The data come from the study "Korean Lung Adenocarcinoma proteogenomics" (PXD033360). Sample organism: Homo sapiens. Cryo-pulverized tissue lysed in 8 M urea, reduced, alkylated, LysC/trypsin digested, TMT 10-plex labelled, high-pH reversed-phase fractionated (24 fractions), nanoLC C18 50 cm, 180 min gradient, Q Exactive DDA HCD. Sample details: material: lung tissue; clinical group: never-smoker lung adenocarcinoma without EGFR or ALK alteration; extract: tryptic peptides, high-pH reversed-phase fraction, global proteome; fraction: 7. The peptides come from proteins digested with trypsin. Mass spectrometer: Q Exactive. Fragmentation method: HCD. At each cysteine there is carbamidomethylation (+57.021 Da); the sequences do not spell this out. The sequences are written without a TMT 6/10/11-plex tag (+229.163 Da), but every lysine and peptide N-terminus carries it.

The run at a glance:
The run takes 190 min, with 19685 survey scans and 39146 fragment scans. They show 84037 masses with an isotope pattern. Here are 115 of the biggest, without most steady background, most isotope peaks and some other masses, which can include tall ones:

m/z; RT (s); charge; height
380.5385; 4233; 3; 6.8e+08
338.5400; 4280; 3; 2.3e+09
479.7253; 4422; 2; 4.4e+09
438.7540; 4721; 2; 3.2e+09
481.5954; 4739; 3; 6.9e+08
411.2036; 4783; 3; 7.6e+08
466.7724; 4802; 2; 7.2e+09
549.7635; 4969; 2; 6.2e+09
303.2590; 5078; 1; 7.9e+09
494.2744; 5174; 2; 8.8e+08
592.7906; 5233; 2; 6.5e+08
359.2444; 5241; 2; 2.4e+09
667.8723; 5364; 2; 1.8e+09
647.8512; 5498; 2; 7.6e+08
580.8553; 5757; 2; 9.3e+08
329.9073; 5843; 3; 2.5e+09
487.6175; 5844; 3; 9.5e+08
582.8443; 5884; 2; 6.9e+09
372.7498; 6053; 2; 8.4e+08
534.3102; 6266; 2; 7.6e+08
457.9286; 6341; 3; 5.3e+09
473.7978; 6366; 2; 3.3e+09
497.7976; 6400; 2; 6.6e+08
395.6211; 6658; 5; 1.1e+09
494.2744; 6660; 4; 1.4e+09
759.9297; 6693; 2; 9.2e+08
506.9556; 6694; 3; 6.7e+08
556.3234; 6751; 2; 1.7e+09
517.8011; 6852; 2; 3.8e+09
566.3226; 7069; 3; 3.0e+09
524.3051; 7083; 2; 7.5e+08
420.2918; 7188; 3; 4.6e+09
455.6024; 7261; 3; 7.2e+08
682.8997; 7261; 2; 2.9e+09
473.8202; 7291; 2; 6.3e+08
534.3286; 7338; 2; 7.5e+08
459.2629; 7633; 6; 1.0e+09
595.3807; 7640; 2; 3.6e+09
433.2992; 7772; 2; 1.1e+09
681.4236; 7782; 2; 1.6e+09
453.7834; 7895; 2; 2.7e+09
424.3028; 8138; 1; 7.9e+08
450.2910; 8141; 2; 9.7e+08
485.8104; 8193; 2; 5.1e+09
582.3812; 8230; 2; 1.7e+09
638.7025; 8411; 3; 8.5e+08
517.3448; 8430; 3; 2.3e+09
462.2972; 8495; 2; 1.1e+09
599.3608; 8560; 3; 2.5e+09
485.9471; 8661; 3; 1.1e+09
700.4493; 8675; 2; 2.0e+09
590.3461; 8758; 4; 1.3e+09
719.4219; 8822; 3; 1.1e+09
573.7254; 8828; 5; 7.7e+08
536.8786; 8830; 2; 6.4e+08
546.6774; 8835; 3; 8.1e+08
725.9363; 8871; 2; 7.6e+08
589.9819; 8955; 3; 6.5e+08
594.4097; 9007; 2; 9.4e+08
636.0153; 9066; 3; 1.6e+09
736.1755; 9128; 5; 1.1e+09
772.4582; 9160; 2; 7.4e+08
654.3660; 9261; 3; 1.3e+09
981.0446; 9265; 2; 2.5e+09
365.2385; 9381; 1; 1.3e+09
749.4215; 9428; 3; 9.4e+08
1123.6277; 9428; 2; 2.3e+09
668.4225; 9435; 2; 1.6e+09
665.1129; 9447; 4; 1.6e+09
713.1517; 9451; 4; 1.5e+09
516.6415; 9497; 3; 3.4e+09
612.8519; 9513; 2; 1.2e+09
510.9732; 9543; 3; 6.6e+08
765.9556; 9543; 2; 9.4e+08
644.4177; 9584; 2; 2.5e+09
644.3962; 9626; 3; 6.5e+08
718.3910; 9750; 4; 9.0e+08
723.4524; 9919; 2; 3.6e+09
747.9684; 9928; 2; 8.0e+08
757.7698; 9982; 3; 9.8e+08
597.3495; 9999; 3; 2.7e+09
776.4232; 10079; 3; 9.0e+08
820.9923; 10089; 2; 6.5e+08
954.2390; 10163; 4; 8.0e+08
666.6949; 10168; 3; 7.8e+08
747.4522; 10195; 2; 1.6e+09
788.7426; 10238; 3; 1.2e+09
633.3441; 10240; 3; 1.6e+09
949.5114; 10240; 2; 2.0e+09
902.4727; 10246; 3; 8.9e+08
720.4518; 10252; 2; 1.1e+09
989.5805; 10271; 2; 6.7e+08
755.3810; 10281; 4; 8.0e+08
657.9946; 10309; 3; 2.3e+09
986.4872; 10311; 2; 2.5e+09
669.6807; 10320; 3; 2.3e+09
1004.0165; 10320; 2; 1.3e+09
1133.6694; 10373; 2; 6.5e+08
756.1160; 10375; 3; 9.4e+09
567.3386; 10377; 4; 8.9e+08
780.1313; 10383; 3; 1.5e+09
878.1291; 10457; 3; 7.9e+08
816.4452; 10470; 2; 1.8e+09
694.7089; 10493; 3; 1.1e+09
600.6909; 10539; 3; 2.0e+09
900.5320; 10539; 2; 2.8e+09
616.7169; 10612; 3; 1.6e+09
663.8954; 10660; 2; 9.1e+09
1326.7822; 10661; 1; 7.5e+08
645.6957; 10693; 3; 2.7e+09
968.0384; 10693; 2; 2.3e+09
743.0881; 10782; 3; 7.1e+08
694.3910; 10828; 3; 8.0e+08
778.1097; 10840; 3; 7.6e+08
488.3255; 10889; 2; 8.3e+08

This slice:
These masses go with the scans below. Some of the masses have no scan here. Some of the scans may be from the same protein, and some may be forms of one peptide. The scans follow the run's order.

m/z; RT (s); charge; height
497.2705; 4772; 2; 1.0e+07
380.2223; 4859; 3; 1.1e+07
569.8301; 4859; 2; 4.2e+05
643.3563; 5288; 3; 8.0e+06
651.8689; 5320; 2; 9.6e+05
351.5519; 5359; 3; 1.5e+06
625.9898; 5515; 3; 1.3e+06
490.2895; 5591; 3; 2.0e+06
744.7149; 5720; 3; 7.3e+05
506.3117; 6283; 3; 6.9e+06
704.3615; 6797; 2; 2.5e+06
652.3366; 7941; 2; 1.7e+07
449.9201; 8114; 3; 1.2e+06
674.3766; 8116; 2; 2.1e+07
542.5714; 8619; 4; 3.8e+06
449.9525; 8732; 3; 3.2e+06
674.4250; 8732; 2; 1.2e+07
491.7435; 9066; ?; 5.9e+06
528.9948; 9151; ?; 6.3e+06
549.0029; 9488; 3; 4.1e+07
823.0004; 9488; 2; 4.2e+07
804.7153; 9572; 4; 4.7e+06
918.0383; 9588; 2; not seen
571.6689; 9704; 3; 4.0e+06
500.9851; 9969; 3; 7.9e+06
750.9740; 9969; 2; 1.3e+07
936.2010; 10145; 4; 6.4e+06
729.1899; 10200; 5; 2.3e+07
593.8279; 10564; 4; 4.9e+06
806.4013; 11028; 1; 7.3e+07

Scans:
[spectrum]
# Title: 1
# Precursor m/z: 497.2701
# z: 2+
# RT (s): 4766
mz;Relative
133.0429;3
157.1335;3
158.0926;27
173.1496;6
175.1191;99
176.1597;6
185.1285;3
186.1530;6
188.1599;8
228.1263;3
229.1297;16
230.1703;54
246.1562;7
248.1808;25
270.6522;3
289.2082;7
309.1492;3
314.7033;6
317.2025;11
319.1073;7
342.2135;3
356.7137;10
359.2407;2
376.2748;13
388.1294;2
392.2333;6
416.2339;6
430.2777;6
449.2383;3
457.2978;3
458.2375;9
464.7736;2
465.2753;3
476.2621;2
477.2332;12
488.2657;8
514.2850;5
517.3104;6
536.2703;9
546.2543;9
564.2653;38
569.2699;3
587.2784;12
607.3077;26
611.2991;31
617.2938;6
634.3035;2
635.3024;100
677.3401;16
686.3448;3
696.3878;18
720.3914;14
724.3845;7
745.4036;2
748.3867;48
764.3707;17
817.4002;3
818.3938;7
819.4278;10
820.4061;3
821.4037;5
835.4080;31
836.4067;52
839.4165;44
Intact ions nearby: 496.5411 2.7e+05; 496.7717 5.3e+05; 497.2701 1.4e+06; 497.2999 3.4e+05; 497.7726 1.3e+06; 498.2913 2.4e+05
Rank 1: SCSALAR, probability 99%
Labelled peaks: y_1 at 175.1191 | y_2 at 246.1562 | y_3 at 359.2407 | y_4 at 430.2777 | y_5 at 517.3104 | y_6 at 677.3401 | b_1 at 317.2025 | b_2 at 477.2332 | b_3 at 564.2653 | b_4 at 635.3024 | b_5 at 748.3867 | b_6 at 819.4278 | y_1-NH3 at 158.0926 | y_2-NH3 at 229.1297 | y_3-NH3 at 342.2135 | b_3-H2O at 546.2543 | b_4-H2O at 617.2938 | a_1 at 289.2082 | a_2 at 449.2383 | a_3 at 536.2703 | a_4 at 607.3077 | a_5 at 720.3914 | prec-H2O(2+) at 488.2657 | AL-CO internal at 157.1335 | AL internal at 185.1285 | CSA internal at 319.1073 | imm C(cam) at 133.0429 | whole tag at 230.1703

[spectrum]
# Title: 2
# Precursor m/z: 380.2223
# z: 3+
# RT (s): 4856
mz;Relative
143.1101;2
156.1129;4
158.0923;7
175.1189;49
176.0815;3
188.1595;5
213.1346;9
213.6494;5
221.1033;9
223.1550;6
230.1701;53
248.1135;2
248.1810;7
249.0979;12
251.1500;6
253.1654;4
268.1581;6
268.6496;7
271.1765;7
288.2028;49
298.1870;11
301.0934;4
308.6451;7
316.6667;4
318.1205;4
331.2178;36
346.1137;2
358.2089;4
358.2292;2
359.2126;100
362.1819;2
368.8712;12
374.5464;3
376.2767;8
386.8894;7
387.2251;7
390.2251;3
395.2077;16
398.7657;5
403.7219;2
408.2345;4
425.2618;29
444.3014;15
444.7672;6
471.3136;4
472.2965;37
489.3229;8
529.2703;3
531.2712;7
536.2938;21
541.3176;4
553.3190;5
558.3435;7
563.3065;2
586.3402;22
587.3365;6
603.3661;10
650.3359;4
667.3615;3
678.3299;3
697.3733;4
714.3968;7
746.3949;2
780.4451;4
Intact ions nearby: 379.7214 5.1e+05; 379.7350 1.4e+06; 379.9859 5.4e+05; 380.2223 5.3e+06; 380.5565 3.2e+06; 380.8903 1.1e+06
Rank 1: ELNQHLR, probability 99%
Labelled peaks: y_1 at 175.1189 | y_2 at 288.2028 | y_3 at 425.2618 | y_3(2+) at 213.1346 | y_4 at 553.3190 | y_5 at 667.3615 | y_6 at 780.4451 | b_1 at 359.2126 | b_2 at 472.2965 | b_3 at 586.3402 | b_4 at 714.3968 | y_1-NH3 at 158.0923 | y_2-NH3 at 271.1765 | y_3-NH3 at 408.2345 | y_4-NH3 at 536.2938 | y_4-NH3(2+) at 268.6496 | y_5-NH3 at 650.3359 | b_4-NH3 at 697.3733 | a_1 at 331.2178 | a_2 at 444.3014 | a_3 at 558.3435 | prec-NH3(3+) at 374.5464 | HL-CO internal at 223.1550 | HL internal at 251.1500 | whole tag at 230.1701

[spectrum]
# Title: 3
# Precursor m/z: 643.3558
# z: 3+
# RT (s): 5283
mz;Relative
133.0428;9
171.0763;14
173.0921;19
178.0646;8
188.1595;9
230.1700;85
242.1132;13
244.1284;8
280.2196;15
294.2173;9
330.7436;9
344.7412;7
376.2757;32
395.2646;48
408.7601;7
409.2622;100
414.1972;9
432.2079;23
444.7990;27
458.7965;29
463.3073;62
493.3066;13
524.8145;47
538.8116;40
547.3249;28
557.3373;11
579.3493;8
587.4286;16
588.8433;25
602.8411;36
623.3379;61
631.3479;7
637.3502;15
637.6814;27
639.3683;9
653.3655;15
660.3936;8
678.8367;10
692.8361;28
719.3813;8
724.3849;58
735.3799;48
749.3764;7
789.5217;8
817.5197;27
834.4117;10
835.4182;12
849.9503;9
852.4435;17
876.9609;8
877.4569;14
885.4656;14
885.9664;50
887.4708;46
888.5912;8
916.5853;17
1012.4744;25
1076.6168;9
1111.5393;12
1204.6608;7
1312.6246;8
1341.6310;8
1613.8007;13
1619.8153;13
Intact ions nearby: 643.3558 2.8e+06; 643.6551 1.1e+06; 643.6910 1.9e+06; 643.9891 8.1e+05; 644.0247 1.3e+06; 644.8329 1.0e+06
Rank 1: KTEVCQTCSK, probability 99%
Labelled peaks: y_1 at 376.2757 | y_2 at 463.3073 | y_3 at 623.3379 | y_4 at 724.3849 | y_5 at 852.4435 | y_6 at 1012.4744 | y_7 at 1111.5393 | y_8(3+) at 414.1972 | y_9 at 1341.6310 | b_1 at 587.4286 | b_1(2+) at 294.2173 | b_2(2+) at 344.7412 | b_3 at 817.5197 | b_3(2+) at 409.2622 | b_4 at 916.5853 | b_4(2+) at 458.7965 | b_5 at 1076.6168 | b_5(2+) at 538.8116 | b_6(2+) at 602.8411 | b_7(2+) at 653.3655 | y_5-NH3 at 835.4182 | a_3 at 789.5217 | a_4 at 888.5912 | prec-H2O(3+) at 637.3502 | prec-NH3(3+) at 637.6814 | imm C(cam) at 133.0428 | whole tag at 230.1700

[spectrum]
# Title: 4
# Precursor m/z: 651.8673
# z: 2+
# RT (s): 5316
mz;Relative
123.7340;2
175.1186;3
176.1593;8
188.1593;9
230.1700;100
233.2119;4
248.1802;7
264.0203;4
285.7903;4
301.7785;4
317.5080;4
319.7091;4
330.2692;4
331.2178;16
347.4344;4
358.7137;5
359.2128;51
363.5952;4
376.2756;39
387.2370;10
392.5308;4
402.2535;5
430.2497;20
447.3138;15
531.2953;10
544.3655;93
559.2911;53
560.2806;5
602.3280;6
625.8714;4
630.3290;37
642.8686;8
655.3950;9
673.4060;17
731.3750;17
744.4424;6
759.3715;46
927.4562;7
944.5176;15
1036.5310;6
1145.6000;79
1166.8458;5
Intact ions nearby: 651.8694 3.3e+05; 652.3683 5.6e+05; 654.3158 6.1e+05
Rank 1: EAEAEPAK, probability 99%
Labelled peaks: y_1 at 376.2756 | y_2 at 447.3138 | y_3 at 544.3655 | y_4 at 673.4060 | y_5 at 744.4424 | y_7 at 944.5176 | b_1 at 359.2128 | b_2 at 430.2497 | b_3 at 559.2911 | b_4 at 630.3290 | b_5 at 759.3715 | b_7 at 927.4562 | y_4-H2O at 655.3950 | a_1 at 331.2178 | a_2 at 402.2535 | a_3 at 531.2953 | a_5 at 731.3750 | prec-H2O(2+) at 642.8686 | whole tag at 230.1700

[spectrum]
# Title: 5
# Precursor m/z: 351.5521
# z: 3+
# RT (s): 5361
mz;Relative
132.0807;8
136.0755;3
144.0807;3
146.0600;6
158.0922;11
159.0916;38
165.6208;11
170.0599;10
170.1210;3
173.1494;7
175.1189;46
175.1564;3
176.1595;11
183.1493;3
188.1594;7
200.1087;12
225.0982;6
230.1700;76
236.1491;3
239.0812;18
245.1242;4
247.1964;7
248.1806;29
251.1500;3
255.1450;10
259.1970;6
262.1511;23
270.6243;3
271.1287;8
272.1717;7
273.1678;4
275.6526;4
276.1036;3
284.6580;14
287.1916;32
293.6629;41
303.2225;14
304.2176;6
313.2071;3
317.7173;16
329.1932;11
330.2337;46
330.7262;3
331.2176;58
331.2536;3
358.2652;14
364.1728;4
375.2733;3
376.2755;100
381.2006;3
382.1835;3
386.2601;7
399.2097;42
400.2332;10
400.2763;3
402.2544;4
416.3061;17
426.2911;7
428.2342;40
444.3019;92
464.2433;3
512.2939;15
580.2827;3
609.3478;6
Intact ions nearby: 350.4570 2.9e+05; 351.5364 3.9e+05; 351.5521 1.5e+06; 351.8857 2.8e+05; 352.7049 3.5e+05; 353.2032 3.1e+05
Rank 1: TLPLHSR, probability 99%
Labelled peaks: y_1 at 175.1189 | y_2 at 262.1511 | y_3 at 399.2097 | y_3(2+) at 200.1087 | y_4 at 512.2939 | y_5 at 609.3478 | b_1 at 331.2176 | b_2 at 444.3019 | y_1-NH3 at 158.0922 | y_2-NH3 at 245.1242 | y_3-H2O at 381.2006 | y_3-NH3 at 382.1835 | b_2-H2O at 426.2911 | a_1 at 303.2225 | a_2 at 416.3061 | whole tag at 230.1700

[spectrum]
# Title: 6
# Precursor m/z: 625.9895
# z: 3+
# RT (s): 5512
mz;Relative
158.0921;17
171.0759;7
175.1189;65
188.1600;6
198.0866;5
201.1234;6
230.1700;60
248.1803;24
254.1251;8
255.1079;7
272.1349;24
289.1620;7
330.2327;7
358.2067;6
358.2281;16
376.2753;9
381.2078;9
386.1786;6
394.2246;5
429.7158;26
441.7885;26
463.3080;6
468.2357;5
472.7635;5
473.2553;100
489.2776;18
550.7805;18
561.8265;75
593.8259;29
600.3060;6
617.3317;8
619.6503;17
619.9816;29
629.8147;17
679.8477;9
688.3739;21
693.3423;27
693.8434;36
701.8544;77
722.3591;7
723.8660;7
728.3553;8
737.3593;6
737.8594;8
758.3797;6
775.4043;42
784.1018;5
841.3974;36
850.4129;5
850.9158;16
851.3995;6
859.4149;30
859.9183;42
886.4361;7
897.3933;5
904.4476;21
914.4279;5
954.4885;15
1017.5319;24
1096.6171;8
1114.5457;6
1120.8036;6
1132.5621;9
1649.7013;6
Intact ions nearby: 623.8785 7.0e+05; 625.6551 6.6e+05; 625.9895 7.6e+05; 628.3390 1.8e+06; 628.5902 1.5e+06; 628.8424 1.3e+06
Rank 1: QDNRDLESAQSLNR with an M+1 precursor, probability 99%
Labelled peaks: y_1 at 175.1189 | y_2 at 289.1620 | y_4 at 489.2776 | y_5 at 617.3317 | y_6 at 688.3739 | y_7 at 775.4043 | y_8 at 904.4476 | y_9 at 1017.5319 | y_10 at 1132.5621 | y_12(2+) at 701.8544 | y_12(3+) at 468.2357 | b_1 at 358.2281 | b_2 at 473.2553 | b_5(2+) at 429.7158 | b_7(2+) at 550.7805 | b_9(2+) at 629.8147 | b_10(2+) at 693.8434 | b_11(2+) at 737.3593 | b_13(2+) at 850.9158 | y_1-NH3 at 158.0921 | y_2-NH3 at 272.1349 | y_5-NH3 at 600.3060 | y_7-NH3 at 758.3797 | y_8-H2O at 886.4361 | y_10-H2O at 1114.5457 | y_12-NH3(2+) at 693.3423 | b_5-NH3 at 841.3974 | b_6-NH3 at 954.4885 | b_11-H2O(2+) at 728.3553 | a_1 at 330.2327 | prec-H2O(3+) at 619.6503 | prec-NH3(3+) at 619.9816 | SL internal at 201.1234 | DNR internal at 386.1786 | whole tag at 230.1700 | b_11(2+)+i at 737.8594

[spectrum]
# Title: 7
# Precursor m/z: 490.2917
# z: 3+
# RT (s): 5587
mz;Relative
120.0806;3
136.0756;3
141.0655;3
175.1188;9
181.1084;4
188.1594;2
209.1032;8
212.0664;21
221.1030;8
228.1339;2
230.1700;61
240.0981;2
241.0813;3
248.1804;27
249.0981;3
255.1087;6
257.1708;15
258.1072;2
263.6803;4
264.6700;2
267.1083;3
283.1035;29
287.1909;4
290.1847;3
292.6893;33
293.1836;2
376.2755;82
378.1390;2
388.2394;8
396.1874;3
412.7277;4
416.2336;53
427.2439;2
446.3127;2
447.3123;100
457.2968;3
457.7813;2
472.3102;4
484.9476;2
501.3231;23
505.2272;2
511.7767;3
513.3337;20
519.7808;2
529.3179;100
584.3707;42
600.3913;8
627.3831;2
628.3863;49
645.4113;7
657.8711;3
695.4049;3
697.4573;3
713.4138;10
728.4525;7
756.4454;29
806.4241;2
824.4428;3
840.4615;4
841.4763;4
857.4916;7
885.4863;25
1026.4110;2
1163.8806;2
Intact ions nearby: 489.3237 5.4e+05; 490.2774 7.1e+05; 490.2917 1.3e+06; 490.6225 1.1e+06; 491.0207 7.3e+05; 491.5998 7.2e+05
Rank 1: GELVQEHAK, probability 90%
Labelled peaks: y_1 at 376.2755 | y_2 at 447.3123 | y_3 at 584.3707 | y_3(2+) at 292.6893 | y_4 at 713.4138 | y_5 at 841.4763 | b_1 at 287.1909 | b_2 at 416.2336 | b_3 at 529.3179 | b_4 at 628.3863 | b_5 at 756.4454 | b_6 at 885.4863 | b_7(2+) at 511.7767 | y_4-H2O at 695.4049 | y_5-NH3 at 824.4428 | y_5-NH3(2+) at 412.7277 | a_2 at 388.2394 | a_3 at 501.3231 | a_4 at 600.3913 | a_5 at 728.4525 | a_6 at 857.4916 | HA-CO internal at 181.1084 | HA internal at 209.1032 | VQ internal at 228.1339 | QE-H2O internal at 240.0981 | EH-H2O internal at 249.0981 | QE internal at 258.1072 | EH internal at 267.1083 | whole tag at 230.1700

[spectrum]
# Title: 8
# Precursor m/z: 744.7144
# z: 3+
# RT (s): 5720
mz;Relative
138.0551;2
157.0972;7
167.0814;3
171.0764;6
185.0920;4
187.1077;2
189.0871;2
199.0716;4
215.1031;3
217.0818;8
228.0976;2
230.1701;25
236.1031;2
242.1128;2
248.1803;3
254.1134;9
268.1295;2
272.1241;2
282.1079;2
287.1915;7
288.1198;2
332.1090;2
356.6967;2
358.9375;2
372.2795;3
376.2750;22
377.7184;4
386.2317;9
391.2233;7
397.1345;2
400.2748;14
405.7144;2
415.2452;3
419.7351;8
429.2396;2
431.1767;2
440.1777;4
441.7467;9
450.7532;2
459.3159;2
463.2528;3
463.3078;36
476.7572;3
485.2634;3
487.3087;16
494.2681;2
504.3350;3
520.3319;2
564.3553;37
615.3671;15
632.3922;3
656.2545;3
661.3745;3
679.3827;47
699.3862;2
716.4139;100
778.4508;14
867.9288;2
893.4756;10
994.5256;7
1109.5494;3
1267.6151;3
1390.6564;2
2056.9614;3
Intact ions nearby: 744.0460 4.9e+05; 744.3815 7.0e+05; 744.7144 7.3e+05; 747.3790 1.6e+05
Rank 1: GLSQM[Oxidation]TTSADTDVDTSK with an M+1 precursor, probability 85%; alternatively GLSQTM[Oxidation]TSADTDVDTSK with an M+1 precursor, probability 5%
These differ by one swap of neighbours.
Labelled peaks, taking the likeliest candidate: y_1 at 376.2750 | y_2 at 463.3078 | y_3 at 564.3553 | y_4 at 679.3827 | y_5 at 778.4508 | y_6 at 893.4756 | y_7 at 994.5256 | y_8 at 1109.5494 | y_10 at 1267.6151 | b_1 at 287.1915 | b_2 at 400.2748 | b_3 at 487.3087 | b_4 at 615.3671 | y_4-H2O at 661.3745 | a_2 at 372.2795 | a_3 at 459.3159 | TS-H2O internal at 171.0764 | DV-CO internal at 187.1077 | TS internal at 189.0871 | DT-H2O internal at 199.0716 | DV internal at 215.1031 | DT internal at 217.0818 | ADT internal at 288.1198 | DTD internal at 332.1090 | DTDV internal at 431.1767 | whole tag at 230.1701

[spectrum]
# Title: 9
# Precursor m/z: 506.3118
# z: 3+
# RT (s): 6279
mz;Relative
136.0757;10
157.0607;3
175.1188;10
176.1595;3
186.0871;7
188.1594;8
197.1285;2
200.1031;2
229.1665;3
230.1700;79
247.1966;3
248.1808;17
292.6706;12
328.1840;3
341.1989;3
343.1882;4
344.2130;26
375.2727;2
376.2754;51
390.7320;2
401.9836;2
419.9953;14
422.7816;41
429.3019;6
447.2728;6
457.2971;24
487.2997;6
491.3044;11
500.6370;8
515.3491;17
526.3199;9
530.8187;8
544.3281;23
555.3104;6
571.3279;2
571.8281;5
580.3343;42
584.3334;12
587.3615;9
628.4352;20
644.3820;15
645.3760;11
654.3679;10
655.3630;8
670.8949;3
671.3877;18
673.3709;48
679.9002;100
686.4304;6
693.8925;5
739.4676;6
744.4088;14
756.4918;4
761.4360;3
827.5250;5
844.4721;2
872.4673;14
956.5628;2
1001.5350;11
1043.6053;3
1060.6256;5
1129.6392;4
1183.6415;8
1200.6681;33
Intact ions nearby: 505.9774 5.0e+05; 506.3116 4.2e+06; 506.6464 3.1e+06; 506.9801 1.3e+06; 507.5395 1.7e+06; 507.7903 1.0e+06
Rank 1: NLSEAQLRK, probability 99%
Labelled peaks: y_1 at 376.2754 | y_5(2+) at 422.7816 | y_6(2+) at 487.2997 | y_7 at 1060.6256 | y_7(2+) at 530.8187 | y_8(2+) at 587.3615 | b_1 at 344.2130 | b_2 at 457.2971 | b_3 at 544.3281 | b_4 at 673.3709 | b_5 at 744.4088 | b_6 at 872.4673 | b_8(2+) at 571.3279 | y_2-NH3 at 515.3491 | y_3-NH3 at 628.4352 | y_4-NH3 at 756.4918 | y_5-NH3 at 827.5250 | y_6-NH3 at 956.5628 | y_7-NH3 at 1043.6053 | b_3-H2O at 526.3199 | b_4-H2O at 655.3630 | a_2 at 429.3019 | a_4 at 645.3760 | a_6 at 844.4721 | prec-NH3(3+) at 500.6370 | AQ internal at 200.1031 | whole tag at 230.1700

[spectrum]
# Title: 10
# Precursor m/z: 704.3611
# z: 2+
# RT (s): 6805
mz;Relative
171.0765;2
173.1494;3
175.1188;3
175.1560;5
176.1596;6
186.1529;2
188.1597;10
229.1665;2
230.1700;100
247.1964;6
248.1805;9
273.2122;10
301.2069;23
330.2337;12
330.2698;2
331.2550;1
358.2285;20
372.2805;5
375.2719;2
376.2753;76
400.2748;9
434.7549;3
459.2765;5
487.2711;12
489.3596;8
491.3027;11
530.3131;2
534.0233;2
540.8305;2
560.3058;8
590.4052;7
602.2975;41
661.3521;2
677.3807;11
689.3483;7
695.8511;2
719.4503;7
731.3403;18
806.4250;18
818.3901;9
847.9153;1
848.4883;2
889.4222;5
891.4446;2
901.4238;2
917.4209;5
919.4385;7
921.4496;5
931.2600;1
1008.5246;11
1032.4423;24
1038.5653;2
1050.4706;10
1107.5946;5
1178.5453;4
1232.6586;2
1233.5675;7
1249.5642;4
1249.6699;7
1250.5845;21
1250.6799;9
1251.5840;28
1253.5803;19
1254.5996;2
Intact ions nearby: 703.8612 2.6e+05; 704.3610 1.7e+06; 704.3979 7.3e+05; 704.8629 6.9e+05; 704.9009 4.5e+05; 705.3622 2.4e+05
Rank 1: QEDEWDK, probability 99%
Labelled peaks: y_1 at 376.2753 | y_2 at 491.3027 | y_3 at 677.3807 | y_4 at 806.4250 | y_5 at 921.4496 | b_1 at 358.2285 | b_2 at 487.2711 | b_3 at 602.2975 | b_4 at 731.3403 | b_5 at 917.4209 | b_6 at 1032.4423 | a_1 at 330.2337 | a_2 at 459.2765 | a_5 at 889.4222 | prec-NH3(2+) at 695.8511 | whole tag at 230.1700

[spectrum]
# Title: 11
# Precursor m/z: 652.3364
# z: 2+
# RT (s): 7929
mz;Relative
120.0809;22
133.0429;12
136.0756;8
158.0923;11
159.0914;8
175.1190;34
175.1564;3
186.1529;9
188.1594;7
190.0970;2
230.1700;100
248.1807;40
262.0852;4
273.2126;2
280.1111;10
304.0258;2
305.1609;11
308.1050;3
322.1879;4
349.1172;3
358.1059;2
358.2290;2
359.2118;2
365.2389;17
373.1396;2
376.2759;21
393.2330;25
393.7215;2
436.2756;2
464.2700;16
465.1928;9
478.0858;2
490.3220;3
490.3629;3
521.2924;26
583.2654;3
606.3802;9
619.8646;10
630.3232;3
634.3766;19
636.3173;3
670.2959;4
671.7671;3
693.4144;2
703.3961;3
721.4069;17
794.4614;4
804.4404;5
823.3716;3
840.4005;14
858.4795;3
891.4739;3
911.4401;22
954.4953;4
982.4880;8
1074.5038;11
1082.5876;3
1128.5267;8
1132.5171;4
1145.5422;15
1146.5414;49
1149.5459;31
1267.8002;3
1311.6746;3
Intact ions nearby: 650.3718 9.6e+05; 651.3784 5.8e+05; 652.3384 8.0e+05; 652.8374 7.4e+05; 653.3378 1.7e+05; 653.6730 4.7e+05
Rank 1: YAGLSTCFR, probability 99%
Labelled peaks: y_1 at 175.1190 | y_2 at 322.1879 | y_4 at 583.2654 | y_5 at 670.2959 | y_7 at 840.4005 | y_8 at 911.4401 | b_1 at 393.2330 | b_2 at 464.2700 | b_3 at 521.2924 | b_4 at 634.3766 | b_5 at 721.4069 | b_7 at 982.4880 | y_1-NH3 at 158.0923 | y_2-NH3 at 305.1609 | y_3-NH3 at 465.1928 | y_7-NH3 at 823.3716 | b_5-H2O at 703.3961 | b_6-H2O at 804.4404 | a_1 at 365.2389 | a_2 at 436.2756 | a_4 at 606.3802 | a_5 at 693.4144 | a_7 at 954.4953 | TC internal at 262.0852 | CF-CO internal at 280.1111 | CF internal at 308.1050 | STC internal at 349.1172 | imm F at 120.0809 | imm C(cam) at 133.0429 | imm Y at 136.0756 | whole tag at 230.1700

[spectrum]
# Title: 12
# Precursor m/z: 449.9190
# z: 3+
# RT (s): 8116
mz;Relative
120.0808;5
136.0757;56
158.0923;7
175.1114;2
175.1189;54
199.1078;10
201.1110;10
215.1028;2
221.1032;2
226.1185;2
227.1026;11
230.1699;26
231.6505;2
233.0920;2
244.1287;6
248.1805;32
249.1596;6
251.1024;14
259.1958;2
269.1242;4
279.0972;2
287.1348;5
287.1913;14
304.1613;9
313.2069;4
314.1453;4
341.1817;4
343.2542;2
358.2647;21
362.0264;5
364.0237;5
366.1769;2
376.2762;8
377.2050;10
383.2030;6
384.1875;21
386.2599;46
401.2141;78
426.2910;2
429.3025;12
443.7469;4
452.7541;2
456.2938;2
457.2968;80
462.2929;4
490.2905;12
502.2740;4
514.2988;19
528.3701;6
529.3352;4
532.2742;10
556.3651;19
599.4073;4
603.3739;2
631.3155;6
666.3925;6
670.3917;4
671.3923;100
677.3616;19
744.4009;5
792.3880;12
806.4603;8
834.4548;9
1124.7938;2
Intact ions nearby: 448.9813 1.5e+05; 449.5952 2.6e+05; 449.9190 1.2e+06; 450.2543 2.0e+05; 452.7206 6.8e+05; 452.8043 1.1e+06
Rank 1: GVAVDYLPER, probability 99%
Labelled peaks: y_1 at 175.1189 | y_2 at 304.1613 | y_3 at 401.2141 | y_3(2+) at 201.1110 | y_4 at 514.2988 | y_5 at 677.3616 | y_6 at 792.3880 | b_1 at 287.1913 | b_2 at 386.2599 | b_3 at 457.2968 | b_4 at 556.3651 | b_5 at 671.3923 | b_6 at 834.4548 | y_1-NH3 at 158.0923 | y_2-NH3 at 287.1348 | y_3-H2O at 383.2030 | y_3-NH3 at 384.1875 | a_1 at 259.1958 | a_2 at 358.2647 | a_3 at 429.3025 | a_4 at 528.3701 | a_6 at 806.4603 | PE-CO internal at 199.1078 | VD internal at 215.1028 | PE internal at 227.1026 | DY-CO internal at 251.1024 | DY internal at 279.0972 | imm Y at 136.0757 | whole tag at 230.1699
Probably mixed in: M[Oxidation]ILLEVNNR, 3+, precursor 449.59. Ions: b_2 at 490.2905 | y_4 at 502.2740 | b_3 at 603.3739 | y_5 at 631.3155 | y_6 at 744.4009

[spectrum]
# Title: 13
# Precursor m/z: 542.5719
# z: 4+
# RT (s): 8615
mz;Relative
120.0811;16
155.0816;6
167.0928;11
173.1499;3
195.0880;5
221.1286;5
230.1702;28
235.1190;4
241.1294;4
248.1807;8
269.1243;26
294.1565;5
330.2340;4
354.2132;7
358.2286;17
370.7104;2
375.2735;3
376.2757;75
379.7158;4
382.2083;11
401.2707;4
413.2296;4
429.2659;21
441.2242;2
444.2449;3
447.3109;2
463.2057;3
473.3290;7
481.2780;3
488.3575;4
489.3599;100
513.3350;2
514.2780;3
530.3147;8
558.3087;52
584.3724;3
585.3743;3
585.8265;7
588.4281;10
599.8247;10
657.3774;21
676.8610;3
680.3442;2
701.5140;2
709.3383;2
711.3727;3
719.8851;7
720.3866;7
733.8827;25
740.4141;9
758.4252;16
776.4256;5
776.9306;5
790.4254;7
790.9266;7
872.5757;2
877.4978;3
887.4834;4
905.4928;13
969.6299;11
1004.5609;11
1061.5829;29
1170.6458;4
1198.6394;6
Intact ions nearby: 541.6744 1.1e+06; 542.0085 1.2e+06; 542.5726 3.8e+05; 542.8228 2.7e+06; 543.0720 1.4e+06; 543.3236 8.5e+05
Rank 1: QAEVTFVGHPGNLVIK, probability 99%
Labelled peaks: y_1 at 376.2757 | y_2 at 489.3599 | y_3 at 588.4281 | y_4 at 701.5140 | y_6 at 872.5757 | y_7 at 969.6299 | b_1 at 358.2286 | b_2 at 429.2659 | b_3 at 558.3087 | b_4 at 657.3774 | b_5 at 758.4252 | b_6 at 905.4928 | b_7 at 1004.5609 | b_8 at 1061.5829 | b_9 at 1198.6394 | b_9(2+) at 599.8247 | b_11(2+) at 676.8610 | b_12(2+) at 733.8827 | b_13(2+) at 790.4254 | b_5-H2O at 740.4141 | b_6-H2O at 887.4834 | a_1 at 330.2340 | a_2 at 401.2707 | a_3 at 530.3147 | a_6 at 877.4978 | a_9 at 1170.6458 | PG internal at 155.0816 | GH-CO internal at 167.0928 | GH internal at 195.0880 | HP internal at 235.1190 | PGN internal at 269.1243 | VGH internal at 294.1565 | PGNL internal at 382.2083 | FVGH internal at 441.2242 | PGNLV internal at 481.2780 | imm F at 120.0811 | whole tag at 230.1702 | b_13(2+)+i at 790.9266

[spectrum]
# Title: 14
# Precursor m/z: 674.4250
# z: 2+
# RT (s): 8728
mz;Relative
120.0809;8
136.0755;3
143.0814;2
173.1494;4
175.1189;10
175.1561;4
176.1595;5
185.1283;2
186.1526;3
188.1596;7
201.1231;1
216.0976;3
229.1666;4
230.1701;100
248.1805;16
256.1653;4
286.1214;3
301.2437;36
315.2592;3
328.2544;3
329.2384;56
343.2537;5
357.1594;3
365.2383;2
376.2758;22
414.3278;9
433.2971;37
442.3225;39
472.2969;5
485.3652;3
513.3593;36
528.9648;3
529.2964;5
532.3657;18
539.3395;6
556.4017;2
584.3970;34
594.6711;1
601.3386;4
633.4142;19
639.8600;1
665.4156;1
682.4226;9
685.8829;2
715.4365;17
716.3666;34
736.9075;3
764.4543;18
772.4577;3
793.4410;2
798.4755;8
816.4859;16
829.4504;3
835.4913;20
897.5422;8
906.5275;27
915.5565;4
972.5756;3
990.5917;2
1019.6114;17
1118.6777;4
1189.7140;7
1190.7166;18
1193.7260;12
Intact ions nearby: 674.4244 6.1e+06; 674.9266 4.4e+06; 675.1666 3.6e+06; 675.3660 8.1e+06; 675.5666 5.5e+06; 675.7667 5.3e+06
Rank 1: VIAAMTVGK, probability 99%
Labelled peaks: y_1 at 376.2758 | y_2 at 433.2971 | y_3 at 532.3657 | y_4 at 633.4142 | y_5 at 764.4543 | y_6 at 835.4913 | y_7 at 906.5275 | y_8 at 1019.6114 | b_1 at 329.2384 | b_2 at 442.3225 | b_3 at 513.3593 | b_4 at 584.3970 | b_5 at 715.4365 | b_6 at 816.4859 | b_7 at 915.5565 | b_8 at 972.5756 | b_6-H2O at 798.4755 | b_7-H2O at 897.5422 | a_1 at 301.2437 | a_2 at 414.3278 | a_3 at 485.3652 | a_4 at 556.4017 | prec-H2O(2+) at 665.4156 | AA internal at 143.0814 | IA internal at 185.1283 | TV internal at 201.1231 | IAA internal at 256.1653 | whole tag at 230.1701

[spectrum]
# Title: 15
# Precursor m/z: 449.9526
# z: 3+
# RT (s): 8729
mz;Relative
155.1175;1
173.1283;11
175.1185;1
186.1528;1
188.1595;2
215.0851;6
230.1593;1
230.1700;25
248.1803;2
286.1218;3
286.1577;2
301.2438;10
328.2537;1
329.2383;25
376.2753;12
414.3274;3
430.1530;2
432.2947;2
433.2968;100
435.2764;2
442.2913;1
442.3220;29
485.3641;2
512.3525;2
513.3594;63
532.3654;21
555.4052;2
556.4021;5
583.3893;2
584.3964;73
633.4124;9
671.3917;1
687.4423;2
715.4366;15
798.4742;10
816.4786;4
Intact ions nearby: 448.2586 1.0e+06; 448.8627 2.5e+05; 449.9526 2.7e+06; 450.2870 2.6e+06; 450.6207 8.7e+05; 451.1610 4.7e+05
Same neutral mass as scan 14, at another charge and at about the same time. The peaks in common include that scan's b_3, b_4, b_5, b_6, y_1, y_2, y_3 and y_4.
Rank 1: VIAAMTVGK, probability 99%
Labelled peaks: y_1 at 376.2753 | y_2 at 433.2968 | y_3 at 532.3654 | y_4 at 633.4124 | b_1 at 329.2383 | b_2 at 442.3220 | b_3 at 513.3594 | b_4 at 584.3964 | b_5 at 715.4366 | b_6 at 816.4786 | b_6-H2O at 798.4742 | a_1 at 301.2438 | a_2 at 414.3274 | a_3 at 485.3641 | a_4 at 556.4021 | a_5 at 687.4423 | whole tag at 230.1700

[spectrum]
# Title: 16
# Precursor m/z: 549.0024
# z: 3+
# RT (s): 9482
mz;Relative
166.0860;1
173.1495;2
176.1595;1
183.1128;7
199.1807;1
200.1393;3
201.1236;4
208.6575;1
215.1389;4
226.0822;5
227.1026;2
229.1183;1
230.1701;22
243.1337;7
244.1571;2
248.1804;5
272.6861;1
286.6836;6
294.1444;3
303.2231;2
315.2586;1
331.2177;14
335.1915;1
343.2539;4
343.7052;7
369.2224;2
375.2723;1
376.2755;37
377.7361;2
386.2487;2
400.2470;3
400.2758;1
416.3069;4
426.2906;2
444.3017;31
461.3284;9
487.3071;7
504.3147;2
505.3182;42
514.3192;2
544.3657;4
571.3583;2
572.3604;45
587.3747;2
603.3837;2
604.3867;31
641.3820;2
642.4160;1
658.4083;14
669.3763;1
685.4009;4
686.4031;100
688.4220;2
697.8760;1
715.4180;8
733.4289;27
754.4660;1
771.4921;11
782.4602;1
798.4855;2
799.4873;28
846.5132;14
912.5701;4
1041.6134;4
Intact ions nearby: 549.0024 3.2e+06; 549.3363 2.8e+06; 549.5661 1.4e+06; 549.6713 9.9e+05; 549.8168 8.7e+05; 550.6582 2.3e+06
Rank 1: TLQNILEVEK, probability 99%
Labelled peaks: y_1 at 376.2755 | y_2 at 505.3182 | y_3 at 604.3867 | y_4 at 733.4289 | y_5 at 846.5132 | b_1 at 331.2177 | b_2 at 444.3017 | b_3 at 572.3604 | b_4 at 686.4031 | b_5 at 799.4873 | b_6 at 912.5701 | b_7 at 1041.6134 | y_2-H2O at 487.3071 | y_2-H2O(2+) at 244.1571 | y_4-H2O at 715.4180 | b_2-H2O at 426.2906 | b_4-NH3 at 669.3763 | b_5-NH3 at 782.4602 | a_1 at 303.2231 | a_2 at 416.3069 | a_3 at 544.3657 | a_4 at 658.4083 | a_5 at 771.4921 | EV-CO internal at 201.1236 | LE-CO internal at 215.1389 | EV internal at 229.1183 | LE internal at 243.1337 | whole tag at 230.1701

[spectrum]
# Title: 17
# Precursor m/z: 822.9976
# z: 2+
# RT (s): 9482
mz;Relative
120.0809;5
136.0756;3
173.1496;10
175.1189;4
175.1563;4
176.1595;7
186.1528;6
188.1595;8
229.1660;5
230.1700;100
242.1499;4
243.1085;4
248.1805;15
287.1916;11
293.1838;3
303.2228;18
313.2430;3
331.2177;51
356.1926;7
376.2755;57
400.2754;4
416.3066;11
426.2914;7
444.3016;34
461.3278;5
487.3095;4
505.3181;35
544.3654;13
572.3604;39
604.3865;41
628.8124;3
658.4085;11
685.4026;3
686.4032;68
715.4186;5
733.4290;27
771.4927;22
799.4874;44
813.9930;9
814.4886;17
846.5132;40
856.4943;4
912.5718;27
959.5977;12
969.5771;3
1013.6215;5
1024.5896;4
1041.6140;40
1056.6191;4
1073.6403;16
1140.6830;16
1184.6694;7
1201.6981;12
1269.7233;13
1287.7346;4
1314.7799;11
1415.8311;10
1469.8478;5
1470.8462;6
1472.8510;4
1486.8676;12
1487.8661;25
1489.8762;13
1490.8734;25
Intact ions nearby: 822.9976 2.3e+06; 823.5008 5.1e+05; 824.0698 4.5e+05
The same neutral mass as scan 16, in a different charge state and at about the same time. Shared peaks include that scan's b_5, b_6, b_7, y_1, y_2, y_3, y_4 and y_5.
Rank 1: TLQNILEVEK, probability 99%
Labelled peaks: y_1 at 376.2755 | y_2 at 505.3181 | y_3 at 604.3865 | y_4 at 733.4290 | y_5 at 846.5132 | y_6 at 959.5977 | y_7 at 1073.6403 | y_8 at 1201.6981 | y_9 at 1314.7799 | b_1 at 331.2177 | b_2 at 444.3016 | b_3 at 572.3604 | b_4 at 686.4032 | b_5 at 799.4874 | b_6 at 912.5718 | b_7 at 1041.6140 | b_8 at 1140.6830 | b_9 at 1269.7233 | y_2-H2O at 487.3095 | y_4-H2O at 715.4186 | y_7-NH3 at 1056.6191 | y_8-NH3 at 1184.6694 | b_2-H2O at 426.2914 | b_7-NH3 at 1024.5896 | a_1 at 303.2228 | a_2 at 416.3066 | a_3 at 544.3654 | a_4 at 658.4085 | a_5 at 771.4927 | a_7 at 1013.6215 | prec-H2O(2+) at 813.9930 | prec-NH3(2+) at 814.4886 | LQ internal at 242.1499 | QN internal at 243.1085 | LQN internal at 356.1926 | whole tag at 230.1700

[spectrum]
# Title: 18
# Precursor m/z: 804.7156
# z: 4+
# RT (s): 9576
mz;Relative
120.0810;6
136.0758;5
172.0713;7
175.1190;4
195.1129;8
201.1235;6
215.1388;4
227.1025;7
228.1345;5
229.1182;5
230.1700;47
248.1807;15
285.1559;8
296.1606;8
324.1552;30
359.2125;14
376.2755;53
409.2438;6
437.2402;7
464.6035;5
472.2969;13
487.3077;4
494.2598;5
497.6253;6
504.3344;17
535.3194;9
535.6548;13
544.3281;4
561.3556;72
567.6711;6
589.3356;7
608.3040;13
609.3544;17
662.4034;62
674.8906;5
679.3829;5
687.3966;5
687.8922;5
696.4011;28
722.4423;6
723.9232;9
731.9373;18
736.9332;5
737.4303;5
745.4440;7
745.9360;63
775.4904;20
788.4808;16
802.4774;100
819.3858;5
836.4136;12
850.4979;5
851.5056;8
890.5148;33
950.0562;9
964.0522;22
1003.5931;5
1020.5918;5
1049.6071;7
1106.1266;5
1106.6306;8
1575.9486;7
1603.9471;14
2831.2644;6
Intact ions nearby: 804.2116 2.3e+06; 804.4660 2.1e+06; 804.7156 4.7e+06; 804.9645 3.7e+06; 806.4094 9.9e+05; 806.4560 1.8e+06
Rank 1: ELHIQGNRLTVLPPELGNLDLTGQK with an M+2 precursor, probability 99%
Labelled peaks: y_1 at 376.2755 | y_2 at 504.3344 | y_3 at 561.3556 | y_4 at 662.4034 | y_5 at 775.4904 | y_6 at 890.5148 | y_7 at 1003.5931 | b_1 at 359.2125 | b_2 at 472.2969 | b_3 at 609.3544 | b_4 at 722.4423 | b_5 at 850.4979 | b_8(2+) at 589.3356 | b_10(2+) at 696.4011 | b_10(3+) at 464.6035 | b_11(2+) at 745.9360 | b_11(3+) at 497.6253 | b_12 at 1603.9471 | b_12(2+) at 802.4774 | b_12(3+) at 535.3194 | b_13(3+) at 567.6711 | b_15(2+) at 964.0522 | b_16(2+) at 1020.5918 | b_18(2+) at 1106.1266 | y_2-NH3 at 487.3077 | y_3-NH3 at 544.3281 | b_10-H2O(2+) at 687.3966 | b_10-NH3(2+) at 687.8922 | b_11-H2O(2+) at 736.9332 | a_12 at 1575.9486 | GN internal at 172.0713 | PP internal at 195.1129 | TV internal at 201.1235 | LT internal at 215.1388 | PE internal at 227.1025 | NL internal at 228.1345 | LD internal at 229.1182 | LGN internal at 285.1559 | PPE internal at 324.1552 | LPPE internal at 437.2402 | PPELG internal at 494.2598 | PPELGN internal at 608.3040 | whole tag at 230.1700 | b_12(3+)+i at 535.6548 | b_11-H2O(2+)+i at 737.4303 | b_5+i at 851.5056 | b_18(2+)+i at 1106.6306

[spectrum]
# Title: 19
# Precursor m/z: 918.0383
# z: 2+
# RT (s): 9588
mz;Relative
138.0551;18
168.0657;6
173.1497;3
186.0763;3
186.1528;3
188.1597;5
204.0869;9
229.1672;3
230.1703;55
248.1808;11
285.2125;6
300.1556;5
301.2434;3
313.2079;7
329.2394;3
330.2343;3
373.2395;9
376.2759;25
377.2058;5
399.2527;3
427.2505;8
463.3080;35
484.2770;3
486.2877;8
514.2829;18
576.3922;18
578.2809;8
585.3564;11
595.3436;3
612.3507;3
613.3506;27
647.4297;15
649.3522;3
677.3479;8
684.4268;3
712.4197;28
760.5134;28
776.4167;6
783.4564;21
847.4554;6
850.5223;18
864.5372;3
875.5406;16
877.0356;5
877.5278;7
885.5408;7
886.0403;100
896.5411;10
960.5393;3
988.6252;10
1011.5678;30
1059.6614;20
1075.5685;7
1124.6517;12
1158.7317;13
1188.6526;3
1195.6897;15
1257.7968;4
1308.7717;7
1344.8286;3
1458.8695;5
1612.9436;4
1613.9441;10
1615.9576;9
Rank 1: M[Oxidation]NSVVALDLAISK, probability 99%
Labelled peaks: y_1 at 376.2759 | y_2 at 463.3080 | y_3 at 576.3922 | y_4 at 647.4297 | y_5 at 760.5134 | y_6 at 875.5406 | y_7 at 988.6252 | y_8 at 1059.6614 | y_9 at 1158.7317 | y_10 at 1257.7968 | y_11 at 1344.8286 | y_12 at 1458.8695 | b_1 at 377.2058 | b_3 at 578.2809 | b_4 at 677.3479 | b_5 at 776.4167 | b_6 at 847.4554 | b_7 at 960.5393 | b_8 at 1075.5685 | b_9 at 1188.6526 | b_2-CH4SO at 427.2505 | b_3-CH4SO at 514.2829 | b_4-CH4SO at 613.3506 | b_5-CH4SO at 712.4197 | b_6-CH4SO at 783.4564 | b_7-CH4SO at 896.5411 | b_8-CH4SO at 1011.5678 | b_9-CH4SO at 1124.6517 | b_10-CH4SO at 1195.6897 | b_11-CH4SO at 1308.7717 | a_4 at 649.3522 | prec-CH4SO(2+) at 886.0403 | ALD internal at 300.1556 | whole tag at 230.1703

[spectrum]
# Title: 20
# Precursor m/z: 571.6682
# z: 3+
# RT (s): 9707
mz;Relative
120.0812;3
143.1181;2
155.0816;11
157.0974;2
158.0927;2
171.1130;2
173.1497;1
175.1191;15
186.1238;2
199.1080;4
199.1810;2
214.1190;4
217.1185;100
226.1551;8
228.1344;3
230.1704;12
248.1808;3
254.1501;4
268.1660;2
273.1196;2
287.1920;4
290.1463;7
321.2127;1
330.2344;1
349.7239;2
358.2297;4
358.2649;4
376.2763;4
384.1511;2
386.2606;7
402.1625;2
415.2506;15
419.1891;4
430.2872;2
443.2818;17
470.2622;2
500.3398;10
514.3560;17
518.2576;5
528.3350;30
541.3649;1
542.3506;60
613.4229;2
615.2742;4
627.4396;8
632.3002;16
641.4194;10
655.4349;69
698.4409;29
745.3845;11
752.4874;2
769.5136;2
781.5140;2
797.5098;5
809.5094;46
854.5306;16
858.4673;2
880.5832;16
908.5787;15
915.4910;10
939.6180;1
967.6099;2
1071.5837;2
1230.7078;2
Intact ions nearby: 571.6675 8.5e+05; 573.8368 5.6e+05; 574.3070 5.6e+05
Rank 1: QGLIGVGLINVEDR with an M+1 precursor, probability 99%
Labelled peaks: y_1 at 175.1191 | y_2 at 290.1463 | y_3 at 419.1891 | y_4 at 518.2576 | y_5 at 632.3002 | y_6 at 745.3845 | y_7 at 858.4673 | y_8 at 915.4910 | y_10 at 1071.5837 | b_1 at 358.2297 | b_2 at 415.2506 | b_3 at 528.3350 | b_4 at 641.4194 | b_5 at 698.4409 | b_6 at 797.5098 | b_7 at 854.5306 | b_8 at 967.6099 | y_1-NH3 at 158.0927 | y_2-NH3 at 273.1196 | y_3-NH3 at 402.1625 | y_5-NH3 at 615.2742 | a_1 at 330.2344 | a_3 at 500.3398 | a_4 at 613.4229 | a_6 at 769.5136 | a_8 at 939.6180 | GVG internal at 214.1190 | whole tag at 230.1704

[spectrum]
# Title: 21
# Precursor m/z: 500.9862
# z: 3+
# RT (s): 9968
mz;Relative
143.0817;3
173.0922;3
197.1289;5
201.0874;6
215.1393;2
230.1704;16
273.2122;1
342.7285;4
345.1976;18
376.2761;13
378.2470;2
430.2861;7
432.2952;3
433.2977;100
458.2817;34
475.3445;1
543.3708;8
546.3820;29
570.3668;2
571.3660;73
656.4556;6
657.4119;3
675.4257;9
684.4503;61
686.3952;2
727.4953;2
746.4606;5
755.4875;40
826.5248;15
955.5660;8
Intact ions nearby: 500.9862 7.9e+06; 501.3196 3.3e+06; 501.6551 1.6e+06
Rank 1: DLLLAAELGK, probability 99%
Labelled peaks: y_1 at 376.2761 | y_2 at 433.2977 | y_3 at 546.3820 | y_4 at 675.4257 | y_5 at 746.4606 | b_1 at 345.1976 | b_2 at 458.2817 | b_3 at 571.3660 | b_4 at 684.4503 | b_5 at 755.4875 | b_6 at 826.5248 | b_7 at 955.5660 | y_4-H2O at 657.4119 | y_9-NH3(2+) at 570.3668 | a_2 at 430.2861 | a_3 at 543.3708 | a_4 at 656.4556 | a_5 at 727.4953 | AA internal at 143.0817 | AE-CO internal at 173.0922 | AE internal at 201.0874 | whole tag at 230.1704

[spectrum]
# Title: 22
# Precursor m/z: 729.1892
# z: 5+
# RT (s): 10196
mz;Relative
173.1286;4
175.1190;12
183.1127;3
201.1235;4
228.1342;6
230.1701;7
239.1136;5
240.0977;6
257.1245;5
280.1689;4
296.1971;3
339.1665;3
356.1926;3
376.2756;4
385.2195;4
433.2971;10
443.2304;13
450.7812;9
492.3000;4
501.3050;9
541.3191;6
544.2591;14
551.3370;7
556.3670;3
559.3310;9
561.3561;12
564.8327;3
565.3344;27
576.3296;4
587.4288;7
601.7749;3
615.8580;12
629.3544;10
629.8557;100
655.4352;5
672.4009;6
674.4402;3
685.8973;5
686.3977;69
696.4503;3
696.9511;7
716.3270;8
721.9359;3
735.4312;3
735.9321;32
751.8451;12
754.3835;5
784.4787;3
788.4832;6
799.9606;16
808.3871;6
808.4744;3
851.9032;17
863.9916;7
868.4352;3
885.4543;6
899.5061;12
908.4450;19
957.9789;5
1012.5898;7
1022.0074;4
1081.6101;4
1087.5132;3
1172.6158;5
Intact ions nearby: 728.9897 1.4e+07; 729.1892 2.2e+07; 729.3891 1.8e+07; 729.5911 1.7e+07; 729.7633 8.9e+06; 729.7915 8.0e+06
Rank 1: KPSETQELVQQVLSLATQDSDNPDLRDR with an M+1 precursor, probability 99%
Labelled peaks: y_1 at 175.1190 | y_4 at 559.3310 | y_4(2+) at 280.1689 | y_7 at 885.4543 | y_7(2+) at 443.2304 | y_9 at 1087.5132 | y_9(2+) at 544.2591 | y_10(2+) at 601.7749 | y_12(2+) at 716.3270 | y_13(2+) at 751.8451 | y_14(2+) at 808.3871 | y_15(2+) at 851.9032 | y_16(2+) at 908.4450 | y_17(2+) at 957.9789 | y_18(2+) at 1022.0074 | b_1 at 587.4288 | b_4(2+) at 450.7812 | b_5(2+) at 501.3050 | b_6(2+) at 565.3344 | b_7(2+) at 629.8557 | b_8(2+) at 686.3977 | b_9(2+) at 735.9321 | b_10(2+) at 799.9606 | b_11(2+) at 863.9916 | y_4-H2O at 541.3191 | y_6-NH3 at 754.3835 | y_7-NH3 at 868.4352 | b_5-H2O(2+) at 492.3000 | LS-CO internal at 173.1286 | LS-H2O internal at 183.1127 | LS internal at 201.1235 | VQ internal at 228.1342 | QQ internal at 257.1245 | VQQ internal at 356.1926 | DLR internal at 385.2195 | whole tag at 230.1701

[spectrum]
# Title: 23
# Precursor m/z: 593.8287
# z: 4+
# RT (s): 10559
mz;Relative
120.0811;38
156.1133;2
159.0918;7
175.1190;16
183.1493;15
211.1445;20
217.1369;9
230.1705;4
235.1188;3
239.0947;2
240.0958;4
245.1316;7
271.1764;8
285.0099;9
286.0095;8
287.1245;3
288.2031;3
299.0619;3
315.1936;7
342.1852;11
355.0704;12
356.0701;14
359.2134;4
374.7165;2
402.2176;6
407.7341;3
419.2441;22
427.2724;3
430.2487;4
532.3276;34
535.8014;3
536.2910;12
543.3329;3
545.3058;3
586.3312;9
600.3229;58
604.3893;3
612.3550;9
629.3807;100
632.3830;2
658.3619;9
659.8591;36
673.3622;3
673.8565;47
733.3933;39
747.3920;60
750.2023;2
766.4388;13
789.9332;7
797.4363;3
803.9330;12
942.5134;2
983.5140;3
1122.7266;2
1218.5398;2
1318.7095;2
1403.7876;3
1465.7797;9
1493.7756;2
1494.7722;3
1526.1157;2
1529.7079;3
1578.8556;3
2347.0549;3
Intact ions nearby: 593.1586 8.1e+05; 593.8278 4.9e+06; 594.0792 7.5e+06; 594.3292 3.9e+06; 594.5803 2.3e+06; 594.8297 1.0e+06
Rank 1: EALDRWAQFFIHPLMIR, probability 99%
Labelled peaks: y_1 at 175.1190 | y_2 at 288.2031 | y_3 at 419.2441 | y_4 at 532.3276 | y_5 at 629.3807 | y_5(2+) at 315.1936 | y_6 at 766.4388 | b_1 at 359.2134 | b_2 at 430.2487 | b_3 at 543.3329 | b_4 at 658.3619 | b_5(2+) at 407.7341 | b_7(2+) at 536.2910 | b_8(2+) at 600.3229 | b_9(2+) at 673.8565 | b_10 at 1493.7756 | b_10(2+) at 747.3920 | b_11(2+) at 803.9330 | b_16(3+) at 733.3933 | y_2-NH3 at 271.1764 | y_3-NH3 at 402.2176 | y_5-NH3 at 612.3550 | b_5-NH3 at 797.4363 | b_6-NH3 at 983.5140 | a_10 at 1465.7797 | PL-CO internal at 183.1493 | PL internal at 211.1445 | LM-CO internal at 217.1369 | HP internal at 235.1188 | LM internal at 245.1316 | PLM internal at 342.1852 | imm F at 120.0811 | imm W at 159.0918 | whole tag at 230.1705 | b_10+i at 1494.7722

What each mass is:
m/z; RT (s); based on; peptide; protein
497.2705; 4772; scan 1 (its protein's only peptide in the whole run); SCSALAR; MICAL1 (rests on one peptide)
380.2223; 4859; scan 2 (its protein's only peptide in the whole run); ELNQHLR; MAFG (or a close relative) (rests on one peptide)
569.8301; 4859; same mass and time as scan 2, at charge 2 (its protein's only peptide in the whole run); ELNQHLR; MAFG (or a close relative) (rests on one peptide)
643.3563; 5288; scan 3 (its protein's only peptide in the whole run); KTEVCQTCSK; RBM22 (rests on one peptide)
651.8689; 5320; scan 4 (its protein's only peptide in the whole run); EAEAEPAK; MYO15B (rests on one peptide)
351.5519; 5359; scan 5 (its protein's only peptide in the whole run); TLPLHSR; USP54 (rests on one peptide)
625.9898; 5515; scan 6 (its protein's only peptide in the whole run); QDNRDLESAQSLNR with an M+1 precursor; JAG1 (rests on one peptide)
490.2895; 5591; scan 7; GELVQEHAK; LPIN1
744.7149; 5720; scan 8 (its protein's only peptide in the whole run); GLSQM[Oxidation]TTSADTDVDTSK with an M+1 precursor; ADD2 (rests on one peptide)
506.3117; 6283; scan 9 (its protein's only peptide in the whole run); NLSEAQLRK; CALML5, a contaminant (rests on one peptide)
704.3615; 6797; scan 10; QEDEWDK; P4HA1
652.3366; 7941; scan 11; YAGLSTCFR; SARS1
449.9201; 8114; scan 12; GVAVDYLPER; P4HA1
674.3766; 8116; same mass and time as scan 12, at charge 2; GVAVDYLPER; P4HA1
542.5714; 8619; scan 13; QAEVTFVGHPGNLVIK; NID1
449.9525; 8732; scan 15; VIAAMTVGK; AP2B1
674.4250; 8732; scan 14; VIAAMTVGK; AP2B1
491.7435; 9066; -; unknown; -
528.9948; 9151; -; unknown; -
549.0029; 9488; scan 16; TLQNILEVEK; GLTP
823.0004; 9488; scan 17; TLQNILEVEK; GLTP
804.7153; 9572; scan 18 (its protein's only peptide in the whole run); ELHIQGNRLTVLPPELGNLDLTGQK with an M+2 precursor; RSU1 (rests on one peptide)
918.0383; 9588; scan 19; M[Oxidation]NSVVALDLAISK; NID1
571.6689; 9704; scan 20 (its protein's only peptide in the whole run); QGLIGVGLINVEDR with an M+1 precursor; SBNO1 (rests on one peptide)
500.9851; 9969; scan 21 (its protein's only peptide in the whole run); DLLLAAELGK; BICDL2 (rests on one peptide)
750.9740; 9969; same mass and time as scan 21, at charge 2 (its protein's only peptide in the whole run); DLLLAAELGK; BICDL2 (rests on one peptide)
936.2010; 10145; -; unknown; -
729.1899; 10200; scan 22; KPSETQELVQQVLSLATQDSDNPDLRDR with an M+1 precursor; AP2B1
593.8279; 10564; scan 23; EALDRWAQFFIHPLMIR; NRDC
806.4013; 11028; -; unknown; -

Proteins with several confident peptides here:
- Scans 10 and 12: 2 peptides of Prolyl 4-hydroxylase subunit alpha-1 (P4HA1, P13674). These scans cover residues 277-286 and 328-334 of its 534 residues.
- Scans 13 and 19: 2 peptides of Nidogen-1 (NID1, P14543). These scans cover residues 519-534 and 1170-1182 of its 1247 residues.
- Scans 14, 15 and 22: 2 peptides of AP-2 complex subunit beta (AP2B1, P63010). These scans cover residues 37-45 and 495-522 of its 937 residues.